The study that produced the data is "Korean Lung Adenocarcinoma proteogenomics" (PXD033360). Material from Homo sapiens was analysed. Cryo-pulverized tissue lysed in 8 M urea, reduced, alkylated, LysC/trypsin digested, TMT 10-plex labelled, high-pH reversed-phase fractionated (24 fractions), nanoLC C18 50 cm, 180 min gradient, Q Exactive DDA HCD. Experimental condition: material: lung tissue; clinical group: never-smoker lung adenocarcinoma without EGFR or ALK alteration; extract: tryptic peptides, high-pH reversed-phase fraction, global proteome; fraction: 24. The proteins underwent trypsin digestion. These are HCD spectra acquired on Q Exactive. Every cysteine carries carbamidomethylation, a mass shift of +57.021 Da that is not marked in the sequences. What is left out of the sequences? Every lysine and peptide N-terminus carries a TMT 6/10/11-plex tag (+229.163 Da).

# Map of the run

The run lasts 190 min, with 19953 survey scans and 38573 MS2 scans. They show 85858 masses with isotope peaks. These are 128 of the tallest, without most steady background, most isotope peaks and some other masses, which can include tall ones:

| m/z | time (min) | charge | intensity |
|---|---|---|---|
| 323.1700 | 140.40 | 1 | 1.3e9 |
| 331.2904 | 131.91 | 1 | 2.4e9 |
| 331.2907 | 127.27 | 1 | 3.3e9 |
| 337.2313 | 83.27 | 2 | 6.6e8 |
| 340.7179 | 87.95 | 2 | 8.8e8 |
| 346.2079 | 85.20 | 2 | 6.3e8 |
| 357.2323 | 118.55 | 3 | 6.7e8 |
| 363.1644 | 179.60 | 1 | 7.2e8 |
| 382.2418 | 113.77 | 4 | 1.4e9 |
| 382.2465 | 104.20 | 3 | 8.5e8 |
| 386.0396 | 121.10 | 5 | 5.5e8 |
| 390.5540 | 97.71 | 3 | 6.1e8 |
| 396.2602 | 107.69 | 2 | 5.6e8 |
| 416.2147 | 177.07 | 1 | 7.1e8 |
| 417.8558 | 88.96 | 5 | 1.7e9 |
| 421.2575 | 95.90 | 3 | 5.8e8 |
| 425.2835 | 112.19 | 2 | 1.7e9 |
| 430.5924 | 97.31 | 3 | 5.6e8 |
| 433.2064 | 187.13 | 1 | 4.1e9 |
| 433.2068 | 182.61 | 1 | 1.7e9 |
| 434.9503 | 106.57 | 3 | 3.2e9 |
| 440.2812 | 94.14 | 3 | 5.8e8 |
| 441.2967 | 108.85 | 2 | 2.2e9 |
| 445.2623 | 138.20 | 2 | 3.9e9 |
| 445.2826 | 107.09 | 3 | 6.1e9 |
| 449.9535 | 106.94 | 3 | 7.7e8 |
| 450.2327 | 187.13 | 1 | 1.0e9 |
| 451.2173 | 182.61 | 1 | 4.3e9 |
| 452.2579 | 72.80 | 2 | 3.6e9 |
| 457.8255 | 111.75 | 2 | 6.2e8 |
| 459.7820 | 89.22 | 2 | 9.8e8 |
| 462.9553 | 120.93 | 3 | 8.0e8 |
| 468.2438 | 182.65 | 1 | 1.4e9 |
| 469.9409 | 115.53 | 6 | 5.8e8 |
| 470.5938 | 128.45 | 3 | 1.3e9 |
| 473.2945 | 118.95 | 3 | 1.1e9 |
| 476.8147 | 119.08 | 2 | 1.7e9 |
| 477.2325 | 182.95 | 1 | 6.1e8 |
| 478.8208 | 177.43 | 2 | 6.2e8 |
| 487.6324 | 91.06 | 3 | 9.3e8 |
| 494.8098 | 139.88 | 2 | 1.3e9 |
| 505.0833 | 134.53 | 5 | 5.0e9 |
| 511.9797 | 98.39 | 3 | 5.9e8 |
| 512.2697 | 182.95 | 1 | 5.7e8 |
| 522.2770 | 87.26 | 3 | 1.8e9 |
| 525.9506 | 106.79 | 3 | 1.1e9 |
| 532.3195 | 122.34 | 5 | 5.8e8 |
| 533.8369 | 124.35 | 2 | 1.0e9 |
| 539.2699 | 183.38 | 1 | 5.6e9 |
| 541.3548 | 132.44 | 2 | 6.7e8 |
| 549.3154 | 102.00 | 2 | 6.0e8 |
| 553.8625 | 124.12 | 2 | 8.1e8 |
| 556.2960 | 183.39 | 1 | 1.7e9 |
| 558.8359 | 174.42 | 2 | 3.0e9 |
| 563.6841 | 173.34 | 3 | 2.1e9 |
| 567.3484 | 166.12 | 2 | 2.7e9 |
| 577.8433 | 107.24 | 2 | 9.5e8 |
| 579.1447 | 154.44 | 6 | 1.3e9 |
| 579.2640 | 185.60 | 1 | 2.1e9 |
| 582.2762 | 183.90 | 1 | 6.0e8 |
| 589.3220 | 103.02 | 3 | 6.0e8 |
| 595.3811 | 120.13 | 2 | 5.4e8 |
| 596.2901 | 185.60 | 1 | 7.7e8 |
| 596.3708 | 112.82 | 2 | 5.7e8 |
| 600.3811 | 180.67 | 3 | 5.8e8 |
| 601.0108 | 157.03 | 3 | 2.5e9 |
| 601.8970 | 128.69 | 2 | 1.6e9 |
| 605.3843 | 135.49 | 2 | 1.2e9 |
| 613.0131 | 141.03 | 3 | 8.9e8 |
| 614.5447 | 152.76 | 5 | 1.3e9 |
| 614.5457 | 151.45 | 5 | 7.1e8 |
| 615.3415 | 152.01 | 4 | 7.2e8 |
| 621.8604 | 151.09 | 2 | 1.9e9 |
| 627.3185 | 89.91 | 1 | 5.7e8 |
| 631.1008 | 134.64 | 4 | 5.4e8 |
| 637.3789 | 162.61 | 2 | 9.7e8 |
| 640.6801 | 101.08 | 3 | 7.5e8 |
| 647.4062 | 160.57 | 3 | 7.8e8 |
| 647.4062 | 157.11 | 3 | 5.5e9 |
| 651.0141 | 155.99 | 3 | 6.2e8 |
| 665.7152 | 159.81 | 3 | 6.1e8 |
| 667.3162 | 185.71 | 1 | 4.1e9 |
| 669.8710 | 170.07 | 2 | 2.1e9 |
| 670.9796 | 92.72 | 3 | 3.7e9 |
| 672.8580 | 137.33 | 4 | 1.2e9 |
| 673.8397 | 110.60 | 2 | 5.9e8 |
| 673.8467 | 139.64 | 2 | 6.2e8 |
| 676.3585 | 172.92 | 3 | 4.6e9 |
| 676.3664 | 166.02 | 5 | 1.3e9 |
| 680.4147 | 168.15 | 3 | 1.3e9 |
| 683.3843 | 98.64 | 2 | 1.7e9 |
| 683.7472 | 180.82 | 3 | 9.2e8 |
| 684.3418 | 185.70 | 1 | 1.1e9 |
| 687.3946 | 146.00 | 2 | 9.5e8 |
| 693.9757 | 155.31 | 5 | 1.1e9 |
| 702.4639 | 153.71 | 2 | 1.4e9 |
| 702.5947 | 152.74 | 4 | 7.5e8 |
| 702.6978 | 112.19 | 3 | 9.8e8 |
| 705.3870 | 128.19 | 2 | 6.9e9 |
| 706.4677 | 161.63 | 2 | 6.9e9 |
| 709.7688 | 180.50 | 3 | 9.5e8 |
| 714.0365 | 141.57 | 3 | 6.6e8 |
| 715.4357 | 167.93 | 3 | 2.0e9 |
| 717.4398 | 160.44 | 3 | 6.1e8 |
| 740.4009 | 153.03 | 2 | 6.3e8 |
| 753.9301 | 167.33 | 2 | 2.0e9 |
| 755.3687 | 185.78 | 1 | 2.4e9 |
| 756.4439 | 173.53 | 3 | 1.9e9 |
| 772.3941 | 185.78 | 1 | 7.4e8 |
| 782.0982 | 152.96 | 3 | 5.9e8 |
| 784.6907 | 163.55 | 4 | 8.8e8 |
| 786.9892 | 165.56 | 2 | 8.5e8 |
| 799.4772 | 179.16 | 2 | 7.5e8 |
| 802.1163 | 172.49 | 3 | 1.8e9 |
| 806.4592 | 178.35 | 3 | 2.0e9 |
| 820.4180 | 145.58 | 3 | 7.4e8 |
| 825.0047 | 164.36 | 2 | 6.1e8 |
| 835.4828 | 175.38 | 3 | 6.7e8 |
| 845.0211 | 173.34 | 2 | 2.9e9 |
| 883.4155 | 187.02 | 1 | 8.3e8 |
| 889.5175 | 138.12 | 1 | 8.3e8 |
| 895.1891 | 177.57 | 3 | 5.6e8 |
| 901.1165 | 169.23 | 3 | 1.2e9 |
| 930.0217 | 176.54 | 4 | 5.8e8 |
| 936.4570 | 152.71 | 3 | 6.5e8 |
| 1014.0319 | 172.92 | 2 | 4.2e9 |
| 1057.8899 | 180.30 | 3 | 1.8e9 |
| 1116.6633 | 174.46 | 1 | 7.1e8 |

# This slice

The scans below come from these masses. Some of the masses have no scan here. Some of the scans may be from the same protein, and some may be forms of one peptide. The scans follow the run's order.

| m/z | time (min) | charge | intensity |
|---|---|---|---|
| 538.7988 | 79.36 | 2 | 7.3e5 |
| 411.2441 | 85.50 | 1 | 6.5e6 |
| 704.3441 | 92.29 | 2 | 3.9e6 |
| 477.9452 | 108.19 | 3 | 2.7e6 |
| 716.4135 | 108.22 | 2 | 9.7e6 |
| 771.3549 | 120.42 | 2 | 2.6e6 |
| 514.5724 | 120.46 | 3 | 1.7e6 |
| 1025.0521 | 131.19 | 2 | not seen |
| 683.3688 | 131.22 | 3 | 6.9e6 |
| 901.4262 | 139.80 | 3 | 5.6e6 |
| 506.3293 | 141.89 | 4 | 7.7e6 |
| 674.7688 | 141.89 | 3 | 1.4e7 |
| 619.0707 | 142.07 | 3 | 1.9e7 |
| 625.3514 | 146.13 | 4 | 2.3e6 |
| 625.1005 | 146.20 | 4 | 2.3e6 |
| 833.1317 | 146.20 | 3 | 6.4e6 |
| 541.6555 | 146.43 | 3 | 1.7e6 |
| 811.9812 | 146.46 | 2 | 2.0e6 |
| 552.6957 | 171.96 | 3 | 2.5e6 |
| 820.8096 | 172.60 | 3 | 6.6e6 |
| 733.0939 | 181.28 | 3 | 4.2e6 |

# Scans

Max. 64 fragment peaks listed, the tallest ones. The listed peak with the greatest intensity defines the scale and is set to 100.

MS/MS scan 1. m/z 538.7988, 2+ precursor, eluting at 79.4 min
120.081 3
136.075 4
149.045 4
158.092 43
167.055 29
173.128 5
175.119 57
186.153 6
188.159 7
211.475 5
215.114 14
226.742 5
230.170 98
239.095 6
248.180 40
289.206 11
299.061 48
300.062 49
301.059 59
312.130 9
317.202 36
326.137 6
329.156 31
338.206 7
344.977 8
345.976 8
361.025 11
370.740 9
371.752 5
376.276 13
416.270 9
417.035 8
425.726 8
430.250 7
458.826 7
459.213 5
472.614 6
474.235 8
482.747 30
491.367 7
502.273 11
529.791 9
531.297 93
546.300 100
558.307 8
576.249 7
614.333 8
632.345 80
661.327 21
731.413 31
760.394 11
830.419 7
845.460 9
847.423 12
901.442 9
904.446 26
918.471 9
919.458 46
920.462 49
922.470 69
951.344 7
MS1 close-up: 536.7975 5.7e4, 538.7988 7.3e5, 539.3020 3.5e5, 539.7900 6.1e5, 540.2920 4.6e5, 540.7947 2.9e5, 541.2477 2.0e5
Suggested sequence: SVDTVNGR [confident]
Source protein: Inositol polyphosphate-4-phosphatase type I A (INPP4A, Q96PE3)
Fragment ions:
158.092  y1-NH3
175.119  y1
215.114  y2-NH3
230.170  tag ion
289.206  a1
317.202  b1
329.156  y3-NH3
416.270  b2
529.791  precursor-H2O++
531.297  b3
546.300  y5
614.333  b4-H2O
632.345  b4
661.327  y6
731.413  b5
760.394  y7
845.460  b6

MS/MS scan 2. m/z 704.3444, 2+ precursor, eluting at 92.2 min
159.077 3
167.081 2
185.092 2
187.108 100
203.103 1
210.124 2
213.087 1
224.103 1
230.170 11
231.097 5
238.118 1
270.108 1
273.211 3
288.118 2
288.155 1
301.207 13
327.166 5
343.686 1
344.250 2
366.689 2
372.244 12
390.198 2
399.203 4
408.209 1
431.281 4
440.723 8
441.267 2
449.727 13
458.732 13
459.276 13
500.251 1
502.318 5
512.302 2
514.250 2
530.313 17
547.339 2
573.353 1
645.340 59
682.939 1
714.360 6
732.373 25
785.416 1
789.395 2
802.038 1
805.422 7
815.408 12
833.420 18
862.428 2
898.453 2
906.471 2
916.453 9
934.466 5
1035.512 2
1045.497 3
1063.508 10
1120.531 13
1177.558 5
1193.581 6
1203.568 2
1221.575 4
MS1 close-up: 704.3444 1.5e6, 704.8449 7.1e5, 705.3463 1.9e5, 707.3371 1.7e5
Suggested sequence: AASADSTTEGTPA [confident]
Source protein: Core histone macro-H2A.1 (MACROH2A1, O75367)
Fragment ions:
159.077  internal AS
185.092  internal TT-H2O
187.108  y2
203.103  internal TT
213.087  internal TE-H2O
230.170  tag ion
231.097  internal TE
270.108  internal TEG-H2O
273.211  a1
288.118  internal TEG
288.155  y3
301.207  b1
327.166  y4-H2O
344.250  a2
372.244  b2
431.281  a3
441.267  b3-H2O
459.276  b3
502.318  a4
512.302  b4-H2O
530.313  b4
645.340  b5
714.360  b6-H2O
732.373  b6
805.422  a7
815.408  b7-H2O
833.420  b7
906.471  a8
916.453  b8-H2O
934.466  b8
1035.512  a9
1045.497  b9-H2O
1063.508  b9
1120.531  b10
1193.581  a11
1203.568  b11-H2O
1221.575  b11

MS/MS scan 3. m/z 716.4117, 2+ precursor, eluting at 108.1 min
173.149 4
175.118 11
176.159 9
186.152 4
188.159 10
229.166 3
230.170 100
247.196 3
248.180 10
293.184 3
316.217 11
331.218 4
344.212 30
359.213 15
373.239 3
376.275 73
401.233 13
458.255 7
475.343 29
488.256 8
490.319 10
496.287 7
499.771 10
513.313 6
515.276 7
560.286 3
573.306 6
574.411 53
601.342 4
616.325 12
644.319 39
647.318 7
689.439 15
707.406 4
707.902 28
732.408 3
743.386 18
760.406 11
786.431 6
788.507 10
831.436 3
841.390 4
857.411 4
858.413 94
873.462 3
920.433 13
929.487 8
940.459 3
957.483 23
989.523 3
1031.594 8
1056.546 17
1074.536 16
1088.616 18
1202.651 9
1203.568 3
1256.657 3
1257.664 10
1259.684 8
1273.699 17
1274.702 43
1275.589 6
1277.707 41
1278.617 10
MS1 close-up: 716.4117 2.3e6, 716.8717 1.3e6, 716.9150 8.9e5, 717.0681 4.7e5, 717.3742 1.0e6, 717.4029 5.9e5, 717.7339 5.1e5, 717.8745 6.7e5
Suggested sequence: NGGGEVDVVK [confident]
Source protein: N-myc-interactor (NMI, Q13287)
Fragment ions:
230.170  tag ion
316.217  a1
344.212  b1
373.239  a2
376.275  y1
401.233  b2
458.255  b3
475.343  y2
515.276  b4
574.411  y3
616.325  a5
644.319  b5
689.439  y4
707.406  precursor-H2O++
707.902  precursor-NH3++
743.386  b6
788.507  y5
841.390  b7-NH3
858.413  b7
929.487  a8
940.459  b8-NH3
957.483  b8
1031.594  y8
1056.546  b9
1088.616  y9

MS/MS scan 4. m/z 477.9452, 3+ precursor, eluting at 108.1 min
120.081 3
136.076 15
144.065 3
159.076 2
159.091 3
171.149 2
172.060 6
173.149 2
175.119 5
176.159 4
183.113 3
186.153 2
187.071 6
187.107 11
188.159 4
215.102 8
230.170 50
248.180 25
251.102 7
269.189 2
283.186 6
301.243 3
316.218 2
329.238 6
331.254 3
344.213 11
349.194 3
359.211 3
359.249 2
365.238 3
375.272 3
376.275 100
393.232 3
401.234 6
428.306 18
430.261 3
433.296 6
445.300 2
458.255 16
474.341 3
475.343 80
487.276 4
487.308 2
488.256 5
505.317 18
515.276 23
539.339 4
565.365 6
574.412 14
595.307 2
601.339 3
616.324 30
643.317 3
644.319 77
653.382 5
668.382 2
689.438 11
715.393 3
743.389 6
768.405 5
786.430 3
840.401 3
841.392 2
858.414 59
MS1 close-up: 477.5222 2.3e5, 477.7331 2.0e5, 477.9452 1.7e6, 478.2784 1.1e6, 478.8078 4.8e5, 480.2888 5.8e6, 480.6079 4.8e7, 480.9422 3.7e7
Same neutral mass as scan 3, in a different charge state and at about the same time. The peaks in common include scan 3's b4, b5, b6, b7, y1, y2, y3 and y4.
Suggested sequence: NGGGEVDVVK [confident]
Source protein: N-myc-interactor (NMI, Q13287)
Fragment ions:
159.076  internal GE-CO
187.071  internal GE
187.107  internal VD-CO
215.102  internal VD
230.170  tag ion
316.218  a1
344.213  b1
359.249  y1-NH3
376.275  y1
401.234  b2
430.261  a3
458.255  b3
475.343  y2
515.276  b4
574.412  y3
616.324  a5
644.319  b5
689.438  y4
715.393  a6
743.389  b6
840.401  b7-H2O
841.392  b7-NH3
858.414  b7

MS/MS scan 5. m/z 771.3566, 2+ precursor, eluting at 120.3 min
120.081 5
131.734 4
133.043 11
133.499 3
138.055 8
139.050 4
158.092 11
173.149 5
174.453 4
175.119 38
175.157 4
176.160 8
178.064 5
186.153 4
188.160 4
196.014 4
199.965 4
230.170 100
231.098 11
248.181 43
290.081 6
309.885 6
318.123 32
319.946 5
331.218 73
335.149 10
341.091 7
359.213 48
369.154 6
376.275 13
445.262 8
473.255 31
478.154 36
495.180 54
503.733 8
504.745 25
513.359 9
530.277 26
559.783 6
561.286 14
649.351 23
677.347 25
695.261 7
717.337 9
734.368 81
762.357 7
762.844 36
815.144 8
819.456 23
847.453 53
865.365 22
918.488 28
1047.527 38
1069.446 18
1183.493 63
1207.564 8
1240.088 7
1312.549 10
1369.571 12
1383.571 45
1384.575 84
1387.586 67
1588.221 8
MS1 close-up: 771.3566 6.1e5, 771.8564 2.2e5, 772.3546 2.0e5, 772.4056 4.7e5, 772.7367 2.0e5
Suggested sequence: ENGFGLAECCR [confident]
Source protein: E3 ubiquitin-protein ligase HUWE1 (HUWE1, Q7Z6Z7)
Fragment ions:
120.081  Imm-F
133.043  Imm-C(cam)
158.092  y1-NH3
175.119  y1
230.170  tag ion
290.081  internal EC
318.123  y2-NH3
331.218  a1
335.149  y2
359.213  b1
445.262  a2
473.255  b2
478.154  y3-NH3
495.180  y3
530.277  b3
649.351  a4
677.347  b4
695.261  y5
717.337  b5-NH3
734.368  b5
762.357  precursor-H2O++
762.844  precursor-NH3++
819.456  a6
847.453  b6
865.365  y7
918.488  b7
1047.527  b8
1069.446  y9
1183.493  y10
1207.564  b9

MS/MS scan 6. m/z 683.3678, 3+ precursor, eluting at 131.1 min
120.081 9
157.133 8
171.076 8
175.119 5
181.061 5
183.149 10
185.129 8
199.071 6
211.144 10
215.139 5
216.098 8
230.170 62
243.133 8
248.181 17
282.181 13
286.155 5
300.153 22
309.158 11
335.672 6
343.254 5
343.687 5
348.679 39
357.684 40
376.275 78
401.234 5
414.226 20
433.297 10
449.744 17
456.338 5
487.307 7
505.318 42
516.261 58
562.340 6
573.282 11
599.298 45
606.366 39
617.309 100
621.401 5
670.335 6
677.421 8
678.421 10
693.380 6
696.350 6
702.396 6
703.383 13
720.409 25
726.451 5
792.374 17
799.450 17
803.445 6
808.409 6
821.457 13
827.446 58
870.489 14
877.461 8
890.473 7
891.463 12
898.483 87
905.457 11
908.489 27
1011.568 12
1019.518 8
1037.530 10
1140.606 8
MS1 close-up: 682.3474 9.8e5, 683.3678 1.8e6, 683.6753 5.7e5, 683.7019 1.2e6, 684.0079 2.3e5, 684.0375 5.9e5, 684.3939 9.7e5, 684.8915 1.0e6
Suggested sequence: GNDTPLALESTNTEK [confident]
Source protein: E3 ubiquitin-protein ligase HUWE1 (HUWE1, Q7Z6Z7)
Fragment ions:
157.133  internal LA-CO
183.149  internal PL-CO
185.129  internal LA
211.144  internal PL
215.139  internal LE-CO
216.098  internal TN
230.170  tag ion
243.133  internal LE
282.181  internal PLA
376.275  y1
401.234  b2
487.307  y2-H2O
505.318  y2
516.261  b3
599.298  b4-H2O
606.366  y3
617.309  b4
696.350  b5-H2O
702.396  y4-H2O
703.383  y4-NH3
720.409  y4
799.450  a6
803.445  y5-H2O
821.457  y5
827.446  b6
870.489  a7
890.473  y6-H2O
891.463  y6-NH3
898.483  b7
908.489  y6
1011.568  b8
1019.518  y7-H2O
1037.530  y7
1140.606  b9

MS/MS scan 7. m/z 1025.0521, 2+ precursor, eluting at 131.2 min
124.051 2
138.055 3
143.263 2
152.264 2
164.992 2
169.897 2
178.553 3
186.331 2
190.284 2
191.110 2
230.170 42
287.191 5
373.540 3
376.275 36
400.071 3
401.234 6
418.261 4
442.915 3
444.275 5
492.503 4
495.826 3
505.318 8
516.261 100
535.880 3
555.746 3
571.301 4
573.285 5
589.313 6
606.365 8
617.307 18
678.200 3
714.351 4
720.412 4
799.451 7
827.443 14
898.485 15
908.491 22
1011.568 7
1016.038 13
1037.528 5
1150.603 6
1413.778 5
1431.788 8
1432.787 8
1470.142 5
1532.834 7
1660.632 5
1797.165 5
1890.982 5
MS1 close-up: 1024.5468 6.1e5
Suggested sequence: GNDTPLALESTNTEK isolated at M+1 [confident]
Source protein: E3 ubiquitin-protein ligase HUWE1 (HUWE1, Q7Z6Z7)
Fragment ions:
230.170  tag ion
287.191  b1
376.275  y1
401.234  b2
505.318  y2
516.261  b3
589.313  a4
606.365  y3
617.307  b4
720.412  y4
799.451  a6
827.443  b6
898.485  b7
908.491  y6
1011.568  b8
1016.038  precursor-NH3++
1037.528  y7
1150.603  y8
1413.778  y11-H2O
1431.788  y11
1432.787  y11 13C
1532.834  y12

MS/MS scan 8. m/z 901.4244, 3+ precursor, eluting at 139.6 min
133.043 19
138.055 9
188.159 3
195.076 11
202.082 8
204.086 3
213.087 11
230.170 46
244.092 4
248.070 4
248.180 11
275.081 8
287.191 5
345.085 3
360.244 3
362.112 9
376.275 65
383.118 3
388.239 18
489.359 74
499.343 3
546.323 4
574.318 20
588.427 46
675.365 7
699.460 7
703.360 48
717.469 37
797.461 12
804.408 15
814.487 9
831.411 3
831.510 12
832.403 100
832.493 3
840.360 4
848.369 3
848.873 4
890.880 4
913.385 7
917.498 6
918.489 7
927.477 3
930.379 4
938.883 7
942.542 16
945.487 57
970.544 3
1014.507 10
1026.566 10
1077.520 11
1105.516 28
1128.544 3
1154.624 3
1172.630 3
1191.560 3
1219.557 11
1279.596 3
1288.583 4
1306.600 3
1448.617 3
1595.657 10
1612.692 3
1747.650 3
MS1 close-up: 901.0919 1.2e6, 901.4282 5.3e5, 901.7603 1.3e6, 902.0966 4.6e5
Suggested sequence: GTWEELCNSCEM[+15.9949]ENEVLK [confident]
Source protein: Fatty acid CoA ligase Acsl3 (ACSL3, O95573)
Fragment ions:
133.043  Imm-C(cam)
202.082  internal NS
230.170  tag ion
244.092  internal EN
248.070  internal SC
275.081  internal CN
287.191  b1
360.244  a2
362.112  internal CNS
376.275  y1
388.239  b2
489.359  y2
546.323  a3
574.318  b3
588.427  y3
675.365  a4
699.460  y4-H2O
703.360  b4
717.469  y4
804.408  a5
814.487  y5-NH3
831.510  y5
832.403  b5
927.477  b6-H2O
942.542  y6-H2O
945.487  b6
1077.520  a7
1105.516  b7
1172.630  y8-CH4SO
1191.560  a8
1219.557  b8
1288.583  b9-H2O
1306.600  b9
1448.617  b10-H2O
1595.657  b11

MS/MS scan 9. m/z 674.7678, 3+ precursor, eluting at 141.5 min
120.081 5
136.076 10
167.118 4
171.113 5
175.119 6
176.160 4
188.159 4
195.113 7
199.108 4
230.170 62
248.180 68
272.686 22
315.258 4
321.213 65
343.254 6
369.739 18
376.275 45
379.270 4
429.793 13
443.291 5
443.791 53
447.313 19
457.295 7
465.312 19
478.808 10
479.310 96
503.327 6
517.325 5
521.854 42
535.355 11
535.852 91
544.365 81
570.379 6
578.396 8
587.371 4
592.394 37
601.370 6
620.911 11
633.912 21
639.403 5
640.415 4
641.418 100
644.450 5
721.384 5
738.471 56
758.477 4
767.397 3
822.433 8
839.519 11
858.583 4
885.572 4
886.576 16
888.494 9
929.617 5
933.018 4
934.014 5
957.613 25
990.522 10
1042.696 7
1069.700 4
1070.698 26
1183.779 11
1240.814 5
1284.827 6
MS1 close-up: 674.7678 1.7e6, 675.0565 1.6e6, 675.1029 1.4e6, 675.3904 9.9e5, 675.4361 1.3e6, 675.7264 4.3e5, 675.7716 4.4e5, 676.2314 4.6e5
Suggested sequence: GKLEAIITPPPAK [confident]
Source protein: Core histone macro-H2A.1 (MACROH2A1, O75367)
Fragment ions:
167.118  internal PP-CO
171.113  internal TP-CO
195.113  internal PP
199.108  internal TP
230.170  tag ion
272.686  y3++
321.213  y4++
369.739  y5++
376.275  y1
379.270  b3++
443.791  b4++
447.313  y2
479.310  b5++
535.852  b6++
544.365  y3
592.394  b7++
633.912  b8-H2O++
641.418  y4
644.450  b2
738.471  y5
839.519  y6
858.583  a4
886.576  b4
929.617  a5
957.613  b5
1042.696  a6
1070.698  b6
1183.779  b7
1284.827  b8

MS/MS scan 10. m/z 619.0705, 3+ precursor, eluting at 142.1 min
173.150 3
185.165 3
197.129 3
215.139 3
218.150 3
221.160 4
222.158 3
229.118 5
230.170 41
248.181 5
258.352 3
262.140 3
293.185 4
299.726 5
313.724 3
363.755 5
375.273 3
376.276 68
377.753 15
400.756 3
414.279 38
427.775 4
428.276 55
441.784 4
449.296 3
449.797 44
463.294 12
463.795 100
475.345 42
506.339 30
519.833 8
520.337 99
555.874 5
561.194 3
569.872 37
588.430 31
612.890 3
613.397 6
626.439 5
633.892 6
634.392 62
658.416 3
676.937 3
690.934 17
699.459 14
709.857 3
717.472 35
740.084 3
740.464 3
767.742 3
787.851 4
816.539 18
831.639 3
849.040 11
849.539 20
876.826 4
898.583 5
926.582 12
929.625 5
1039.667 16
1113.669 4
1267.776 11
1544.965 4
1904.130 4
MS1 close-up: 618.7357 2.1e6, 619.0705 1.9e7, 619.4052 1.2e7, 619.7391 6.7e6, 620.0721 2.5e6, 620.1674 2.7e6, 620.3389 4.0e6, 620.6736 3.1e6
Suggested sequence: IKGPNAVQ[+0.9840]LVK [confident]
Source protein: E3 ubiquitin-protein ligase HUWE1 (HUWE1, Q7Z6Z7)
Fragment ions:
229.118  internal VQ[+0.9840]
230.170  tag ion
376.276  y1
475.345  y2
520.337  b6++
569.872  b7++
588.430  y3
613.397  precursor-NH3+++
634.392  b8++
690.934  b9++
699.459  y4-H2O
717.472  y4
740.464  b10++
816.539  y5
1039.667  b6
1267.776  b8

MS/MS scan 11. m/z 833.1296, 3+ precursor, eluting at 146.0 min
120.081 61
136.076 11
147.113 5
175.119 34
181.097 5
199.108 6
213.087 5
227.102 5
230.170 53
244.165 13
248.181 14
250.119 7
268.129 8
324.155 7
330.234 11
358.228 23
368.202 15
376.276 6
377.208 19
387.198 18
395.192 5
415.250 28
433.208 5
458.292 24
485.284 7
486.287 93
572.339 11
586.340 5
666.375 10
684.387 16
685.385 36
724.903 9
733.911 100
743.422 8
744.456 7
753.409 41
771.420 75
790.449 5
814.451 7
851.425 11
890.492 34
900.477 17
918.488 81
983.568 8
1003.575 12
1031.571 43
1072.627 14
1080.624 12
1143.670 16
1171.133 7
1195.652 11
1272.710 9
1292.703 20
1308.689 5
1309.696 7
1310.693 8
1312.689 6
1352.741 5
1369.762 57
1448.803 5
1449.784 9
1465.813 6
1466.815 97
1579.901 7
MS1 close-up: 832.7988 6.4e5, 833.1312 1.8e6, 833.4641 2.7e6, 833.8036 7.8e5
Suggested sequence: QGAPTSFLPPEASQLKPDR [confident]
Source protein: Heterogeneous nuclear ribonucleoprotein U-like protein 1 (HNRNPUL1, Q9BUJ2)
Fragment ions:
120.081  Imm-F
175.119  y1
181.097  internal PT-H2O
199.108  internal PT
213.087  internal PD
227.102  internal PE
230.170  tag ion
324.155  internal PPE
330.234  a1
358.228  b1
387.198  y3
395.192  internal PPEA
415.250  b2
433.208  internal PTSF
458.292  a3
486.287  b3
572.339  y8++
666.375  b5-H2O
684.387  b5
685.385  y10++
724.903  y11-H2O++
733.911  y11++
743.422  a6
744.456  y4
753.409  b6-H2O
771.420  b6
790.449  y12++
890.492  a7
900.477  b7-H2O
918.488  b7
1003.575  a8
1031.571  b8
1072.627  y7
1143.670  y8
1272.710  y9
1352.741  y10-NH3
1369.762  y10
1448.803  y11-H2O
1449.784  y11-NH3
1466.815  y11
1579.901  y12

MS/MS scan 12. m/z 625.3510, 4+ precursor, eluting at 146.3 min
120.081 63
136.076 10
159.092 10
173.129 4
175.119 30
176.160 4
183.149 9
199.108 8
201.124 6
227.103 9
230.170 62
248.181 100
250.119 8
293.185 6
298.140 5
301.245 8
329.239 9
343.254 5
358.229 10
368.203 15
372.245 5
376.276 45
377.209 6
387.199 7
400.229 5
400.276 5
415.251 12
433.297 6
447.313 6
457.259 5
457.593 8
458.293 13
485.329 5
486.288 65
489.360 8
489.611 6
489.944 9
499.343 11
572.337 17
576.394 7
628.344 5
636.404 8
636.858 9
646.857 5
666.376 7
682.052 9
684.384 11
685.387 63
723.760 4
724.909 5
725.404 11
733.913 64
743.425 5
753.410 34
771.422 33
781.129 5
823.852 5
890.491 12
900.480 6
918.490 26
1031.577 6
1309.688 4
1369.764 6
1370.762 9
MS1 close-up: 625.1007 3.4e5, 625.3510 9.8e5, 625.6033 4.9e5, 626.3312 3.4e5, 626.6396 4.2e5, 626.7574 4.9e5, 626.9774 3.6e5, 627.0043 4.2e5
Suggested sequence: QGAPTSFLPPEASQLKPDR isolated at M+1 [confident]
Source protein: Heterogeneous nuclear ribonucleoprotein U-like protein 1 (HNRNPUL1, Q9BUJ2)
Fragment ions:
120.081  Imm-F
175.119  y1
199.108  internal PT
227.103  internal PE
230.170  tag ion
298.140  internal PEA
358.229  b1
387.199  y3
415.251  b2
457.259  y10+++
457.593  y10+++ 13C
458.293  a3
486.288  b3
489.611  y11+++
489.944  y11+++ 13C
572.337  y8++
628.344  y9-NH3++
636.858  y9++
666.376  b5-H2O
684.384  b5
685.387  y10++
724.909  y11-H2O++
725.404  y11-NH3++
733.913  y11++
743.425  a6
753.410  b6-H2O
771.422  b6
890.491  a7
900.480  b7-H2O
918.490  b7
1031.577  b8
1369.764  y10
1370.762  y10 13C

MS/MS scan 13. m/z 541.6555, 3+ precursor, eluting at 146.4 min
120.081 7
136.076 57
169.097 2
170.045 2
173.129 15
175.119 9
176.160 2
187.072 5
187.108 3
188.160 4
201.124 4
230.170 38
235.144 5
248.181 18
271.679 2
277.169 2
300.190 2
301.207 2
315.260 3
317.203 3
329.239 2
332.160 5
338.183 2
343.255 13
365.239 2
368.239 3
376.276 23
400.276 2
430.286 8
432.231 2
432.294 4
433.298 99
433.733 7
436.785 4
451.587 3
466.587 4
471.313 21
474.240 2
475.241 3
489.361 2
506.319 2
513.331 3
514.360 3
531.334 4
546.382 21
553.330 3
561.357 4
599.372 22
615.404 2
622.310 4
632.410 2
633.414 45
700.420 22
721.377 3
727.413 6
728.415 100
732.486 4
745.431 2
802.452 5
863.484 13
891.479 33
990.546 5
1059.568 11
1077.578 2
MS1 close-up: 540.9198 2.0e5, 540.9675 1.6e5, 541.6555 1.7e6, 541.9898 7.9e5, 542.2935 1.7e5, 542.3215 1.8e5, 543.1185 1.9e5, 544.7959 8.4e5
Suggested sequence: LQAGEYVSLGK [confident]
Source protein: Fatty acid CoA ligase Acsl3 (ACSL3, O95573) (or a close relative)
Fragment ions:
136.076  Imm-Y
169.097  internal VS-H2O
173.129  internal SL-CO
187.072  internal GE
187.108  internal VS
201.124  internal SL
230.170  tag ion
300.190  internal VSL
315.260  a1
343.255  b1
376.276  y1
433.298  y2
471.313  b2
514.360  a3
546.382  y3
599.372  b4
615.404  y4-H2O
633.414  y4
700.420  a5
728.415  b5
732.486  y5
863.484  a6
891.479  b6
990.546  b7
1059.568  b8-H2O
1077.578  b8

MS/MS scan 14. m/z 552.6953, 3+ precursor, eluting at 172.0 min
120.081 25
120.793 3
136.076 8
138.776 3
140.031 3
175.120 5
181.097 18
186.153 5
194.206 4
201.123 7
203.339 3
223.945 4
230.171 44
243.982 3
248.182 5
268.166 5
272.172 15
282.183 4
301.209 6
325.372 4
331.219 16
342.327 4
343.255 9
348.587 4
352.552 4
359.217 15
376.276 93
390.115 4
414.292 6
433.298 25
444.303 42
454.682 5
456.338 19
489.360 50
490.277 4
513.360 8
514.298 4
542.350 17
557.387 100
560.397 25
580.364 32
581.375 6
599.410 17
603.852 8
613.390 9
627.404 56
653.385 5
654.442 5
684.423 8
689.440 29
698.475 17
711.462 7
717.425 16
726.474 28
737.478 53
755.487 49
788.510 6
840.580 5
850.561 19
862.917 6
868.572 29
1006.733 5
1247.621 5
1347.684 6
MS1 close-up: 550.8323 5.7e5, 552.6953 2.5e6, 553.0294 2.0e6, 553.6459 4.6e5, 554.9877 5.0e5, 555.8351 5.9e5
Suggested sequence: TIIPTLVEAIK [confident]
Source protein: DNA fragmentation factor subunit beta (DFFB, O76075)
Fragment ions:
230.171  tag ion
331.219  b1
376.276  y1
444.303  b2
489.360  y2
557.387  b3
560.397  y3
654.442  b4
689.440  y4
737.478  b5-H2O
755.487  b5
788.510  y5
840.580  a6
850.561  b6-H2O
868.572  b6

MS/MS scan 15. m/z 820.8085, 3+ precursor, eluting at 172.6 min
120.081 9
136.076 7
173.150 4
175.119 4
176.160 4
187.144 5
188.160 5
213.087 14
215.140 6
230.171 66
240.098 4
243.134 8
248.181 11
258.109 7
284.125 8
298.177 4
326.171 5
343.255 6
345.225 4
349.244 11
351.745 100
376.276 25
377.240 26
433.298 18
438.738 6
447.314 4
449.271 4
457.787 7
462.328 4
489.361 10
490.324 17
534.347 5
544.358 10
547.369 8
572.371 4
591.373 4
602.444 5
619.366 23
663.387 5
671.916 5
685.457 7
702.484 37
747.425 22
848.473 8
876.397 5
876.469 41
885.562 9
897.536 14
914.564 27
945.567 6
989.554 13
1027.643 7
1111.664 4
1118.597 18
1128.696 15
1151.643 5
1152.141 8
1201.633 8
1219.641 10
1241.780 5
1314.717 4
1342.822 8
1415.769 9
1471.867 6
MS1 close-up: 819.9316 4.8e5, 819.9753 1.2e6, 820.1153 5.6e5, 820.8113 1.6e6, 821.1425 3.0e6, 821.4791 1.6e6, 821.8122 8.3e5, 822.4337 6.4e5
Suggested sequence: FLEQELETITIPDLRGK [confident]
Source protein: Phospholipid transfer protein (PLTP, P55058)
Fragment ions:
120.081  Imm-F
187.144  internal TI-CO
213.087  internal PD
215.140  internal TI
230.171  tag ion
240.098  internal EQ-H2O
243.134  internal LE
258.109  internal EQ
326.171  internal IPD
349.244  a1
351.745  y4++
376.276  y1
377.240  b1
433.298  y2
449.271  y6-NH3++
457.787  y6++
462.328  a2
490.324  b2
572.371  y3-NH3
591.373  a3
619.366  b3
671.916  y10++
685.457  y4-NH3
702.484  y4
747.425  b4
848.473  a5
876.469  b5
897.536  y6-NH3
914.564  y6
989.554  b6
1027.643  y7
1111.664  y8-NH3
1118.597  b7
1128.696  y8
1201.633  b8-H2O
1219.641  b8
1241.780  y9
1314.717  b9-H2O
1342.822  y10
1415.769  b10-H2O
1471.867  y11

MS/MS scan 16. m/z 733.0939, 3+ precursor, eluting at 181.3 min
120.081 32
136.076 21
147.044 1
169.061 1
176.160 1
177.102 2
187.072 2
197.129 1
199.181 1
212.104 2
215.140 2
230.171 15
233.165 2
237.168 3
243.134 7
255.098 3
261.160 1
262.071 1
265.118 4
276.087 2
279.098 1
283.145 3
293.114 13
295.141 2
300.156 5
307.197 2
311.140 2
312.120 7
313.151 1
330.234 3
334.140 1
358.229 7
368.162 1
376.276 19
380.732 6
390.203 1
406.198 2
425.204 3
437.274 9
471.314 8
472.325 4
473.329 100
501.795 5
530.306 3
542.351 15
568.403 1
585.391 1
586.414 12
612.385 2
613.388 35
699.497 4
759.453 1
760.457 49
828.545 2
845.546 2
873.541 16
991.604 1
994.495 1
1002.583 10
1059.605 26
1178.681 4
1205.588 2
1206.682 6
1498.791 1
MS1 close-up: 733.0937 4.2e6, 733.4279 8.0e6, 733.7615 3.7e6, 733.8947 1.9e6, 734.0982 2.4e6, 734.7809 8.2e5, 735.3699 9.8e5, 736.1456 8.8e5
Suggested sequence: QLAAFLEGFYEIIPK [confident]
Source protein: E3 ubiquitin-protein ligase HUWE1 (HUWE1, Q7Z6Z7)
Fragment ions:
120.081  Imm-F
136.076  Imm-Y
169.061  internal EG-H2O
187.072  internal EG
215.140  internal LE-CO
230.171  tag ion
233.165  internal FL-CO
237.168  y2++
243.134  internal LE
261.160  internal FL
265.118  internal YE-CO
283.145  internal FY-CO
293.114  internal YE
300.156  internal LEG
311.140  internal FY
330.234  a1
334.140  internal EGF
358.229  b1
368.162  internal GFY
376.276  y1
390.203  internal FLE
406.198  internal YEI
471.314  b2
473.329  y2
542.351  b3
568.403  y3-H2O
585.391  a4
586.414  y3
613.388  b4
699.497  y4
760.457  b5
828.545  y5
845.546  a6
873.541  b6
991.604  y6
1002.583  b7
1059.605  b8
1178.681  a9
1206.682  b9
1498.791  b11

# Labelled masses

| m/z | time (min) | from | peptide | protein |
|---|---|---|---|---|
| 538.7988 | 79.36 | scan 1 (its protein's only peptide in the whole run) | SVDTVNGR | INPP4A (rests on one peptide) |
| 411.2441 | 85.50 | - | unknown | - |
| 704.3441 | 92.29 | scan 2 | AASADSTTEGTPA | MACROH2A1 |
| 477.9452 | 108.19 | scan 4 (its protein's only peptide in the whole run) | NGGGEVDVVK | NMI (rests on one peptide) |
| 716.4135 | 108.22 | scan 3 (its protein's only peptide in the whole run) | NGGGEVDVVK | NMI (rests on one peptide) |
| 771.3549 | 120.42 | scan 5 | ENGFGLAECCR | HUWE1 |
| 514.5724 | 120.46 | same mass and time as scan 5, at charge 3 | ENGFGLAECCR | HUWE1 |
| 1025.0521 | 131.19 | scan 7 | GNDTPLALESTNTEK isolated at M+1 | HUWE1 |
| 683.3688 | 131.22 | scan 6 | GNDTPLALESTNTEK | HUWE1 |
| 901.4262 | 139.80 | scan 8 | GTWEELCNSCEM[+15.9949]ENEVLK | ACSL3 |
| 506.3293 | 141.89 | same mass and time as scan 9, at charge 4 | GKLEAIITPPPAK | MACROH2A1 |
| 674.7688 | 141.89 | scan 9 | GKLEAIITPPPAK | MACROH2A1 |
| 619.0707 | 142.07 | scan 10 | IKGPNAVQ[+0.9840]LVK | HUWE1 |
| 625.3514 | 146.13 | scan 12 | QGAPTSFLPPEASQLKPDR isolated at M+1 | HNRNPUL1 |
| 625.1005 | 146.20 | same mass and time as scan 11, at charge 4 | QGAPTSFLPPEASQLKPDR | HNRNPUL1 |
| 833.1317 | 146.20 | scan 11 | QGAPTSFLPPEASQLKPDR | HNRNPUL1 |
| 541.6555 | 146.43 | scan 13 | LQAGEYVSLGK | ACSL3 (or a close relative) |
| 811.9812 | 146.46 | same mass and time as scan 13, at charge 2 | LQAGEYVSLGK | ACSL3 (or a close relative) |
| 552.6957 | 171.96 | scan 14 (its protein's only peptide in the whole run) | TIIPTLVEAIK | DFFB (rests on one peptide) |
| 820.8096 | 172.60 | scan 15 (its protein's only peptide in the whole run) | FLEQELETITIPDLRGK | PLTP (rests on one peptide) |
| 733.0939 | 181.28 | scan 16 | QLAAFLEGFYEIIPK | HUWE1 |

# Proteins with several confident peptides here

- Scans 2 and 9: 2 peptides of Core histone macro-H2A.1 (MACROH2A1, O75367). These scans cover residues 122-134 and 168-180 of its 369 residues.
- Scans 5, 6, 7, 10 and 16: 4 peptides of E3 ubiquitin-protein ligase HUWE1 (HUWE1, Q7Z6Z7). These scans cover residues 174-184, 1719-1733, 1916-1926 and 4222-4236 of its 4374 residues.
- Scans 8 and 13: 2 peptides of Fatty acid CoA ligase Acsl3 (ACSL3, O95573). These scans cover residues 586-596 and 643-660 of its 720 residues. 1 of the peptides could also come from a close relative.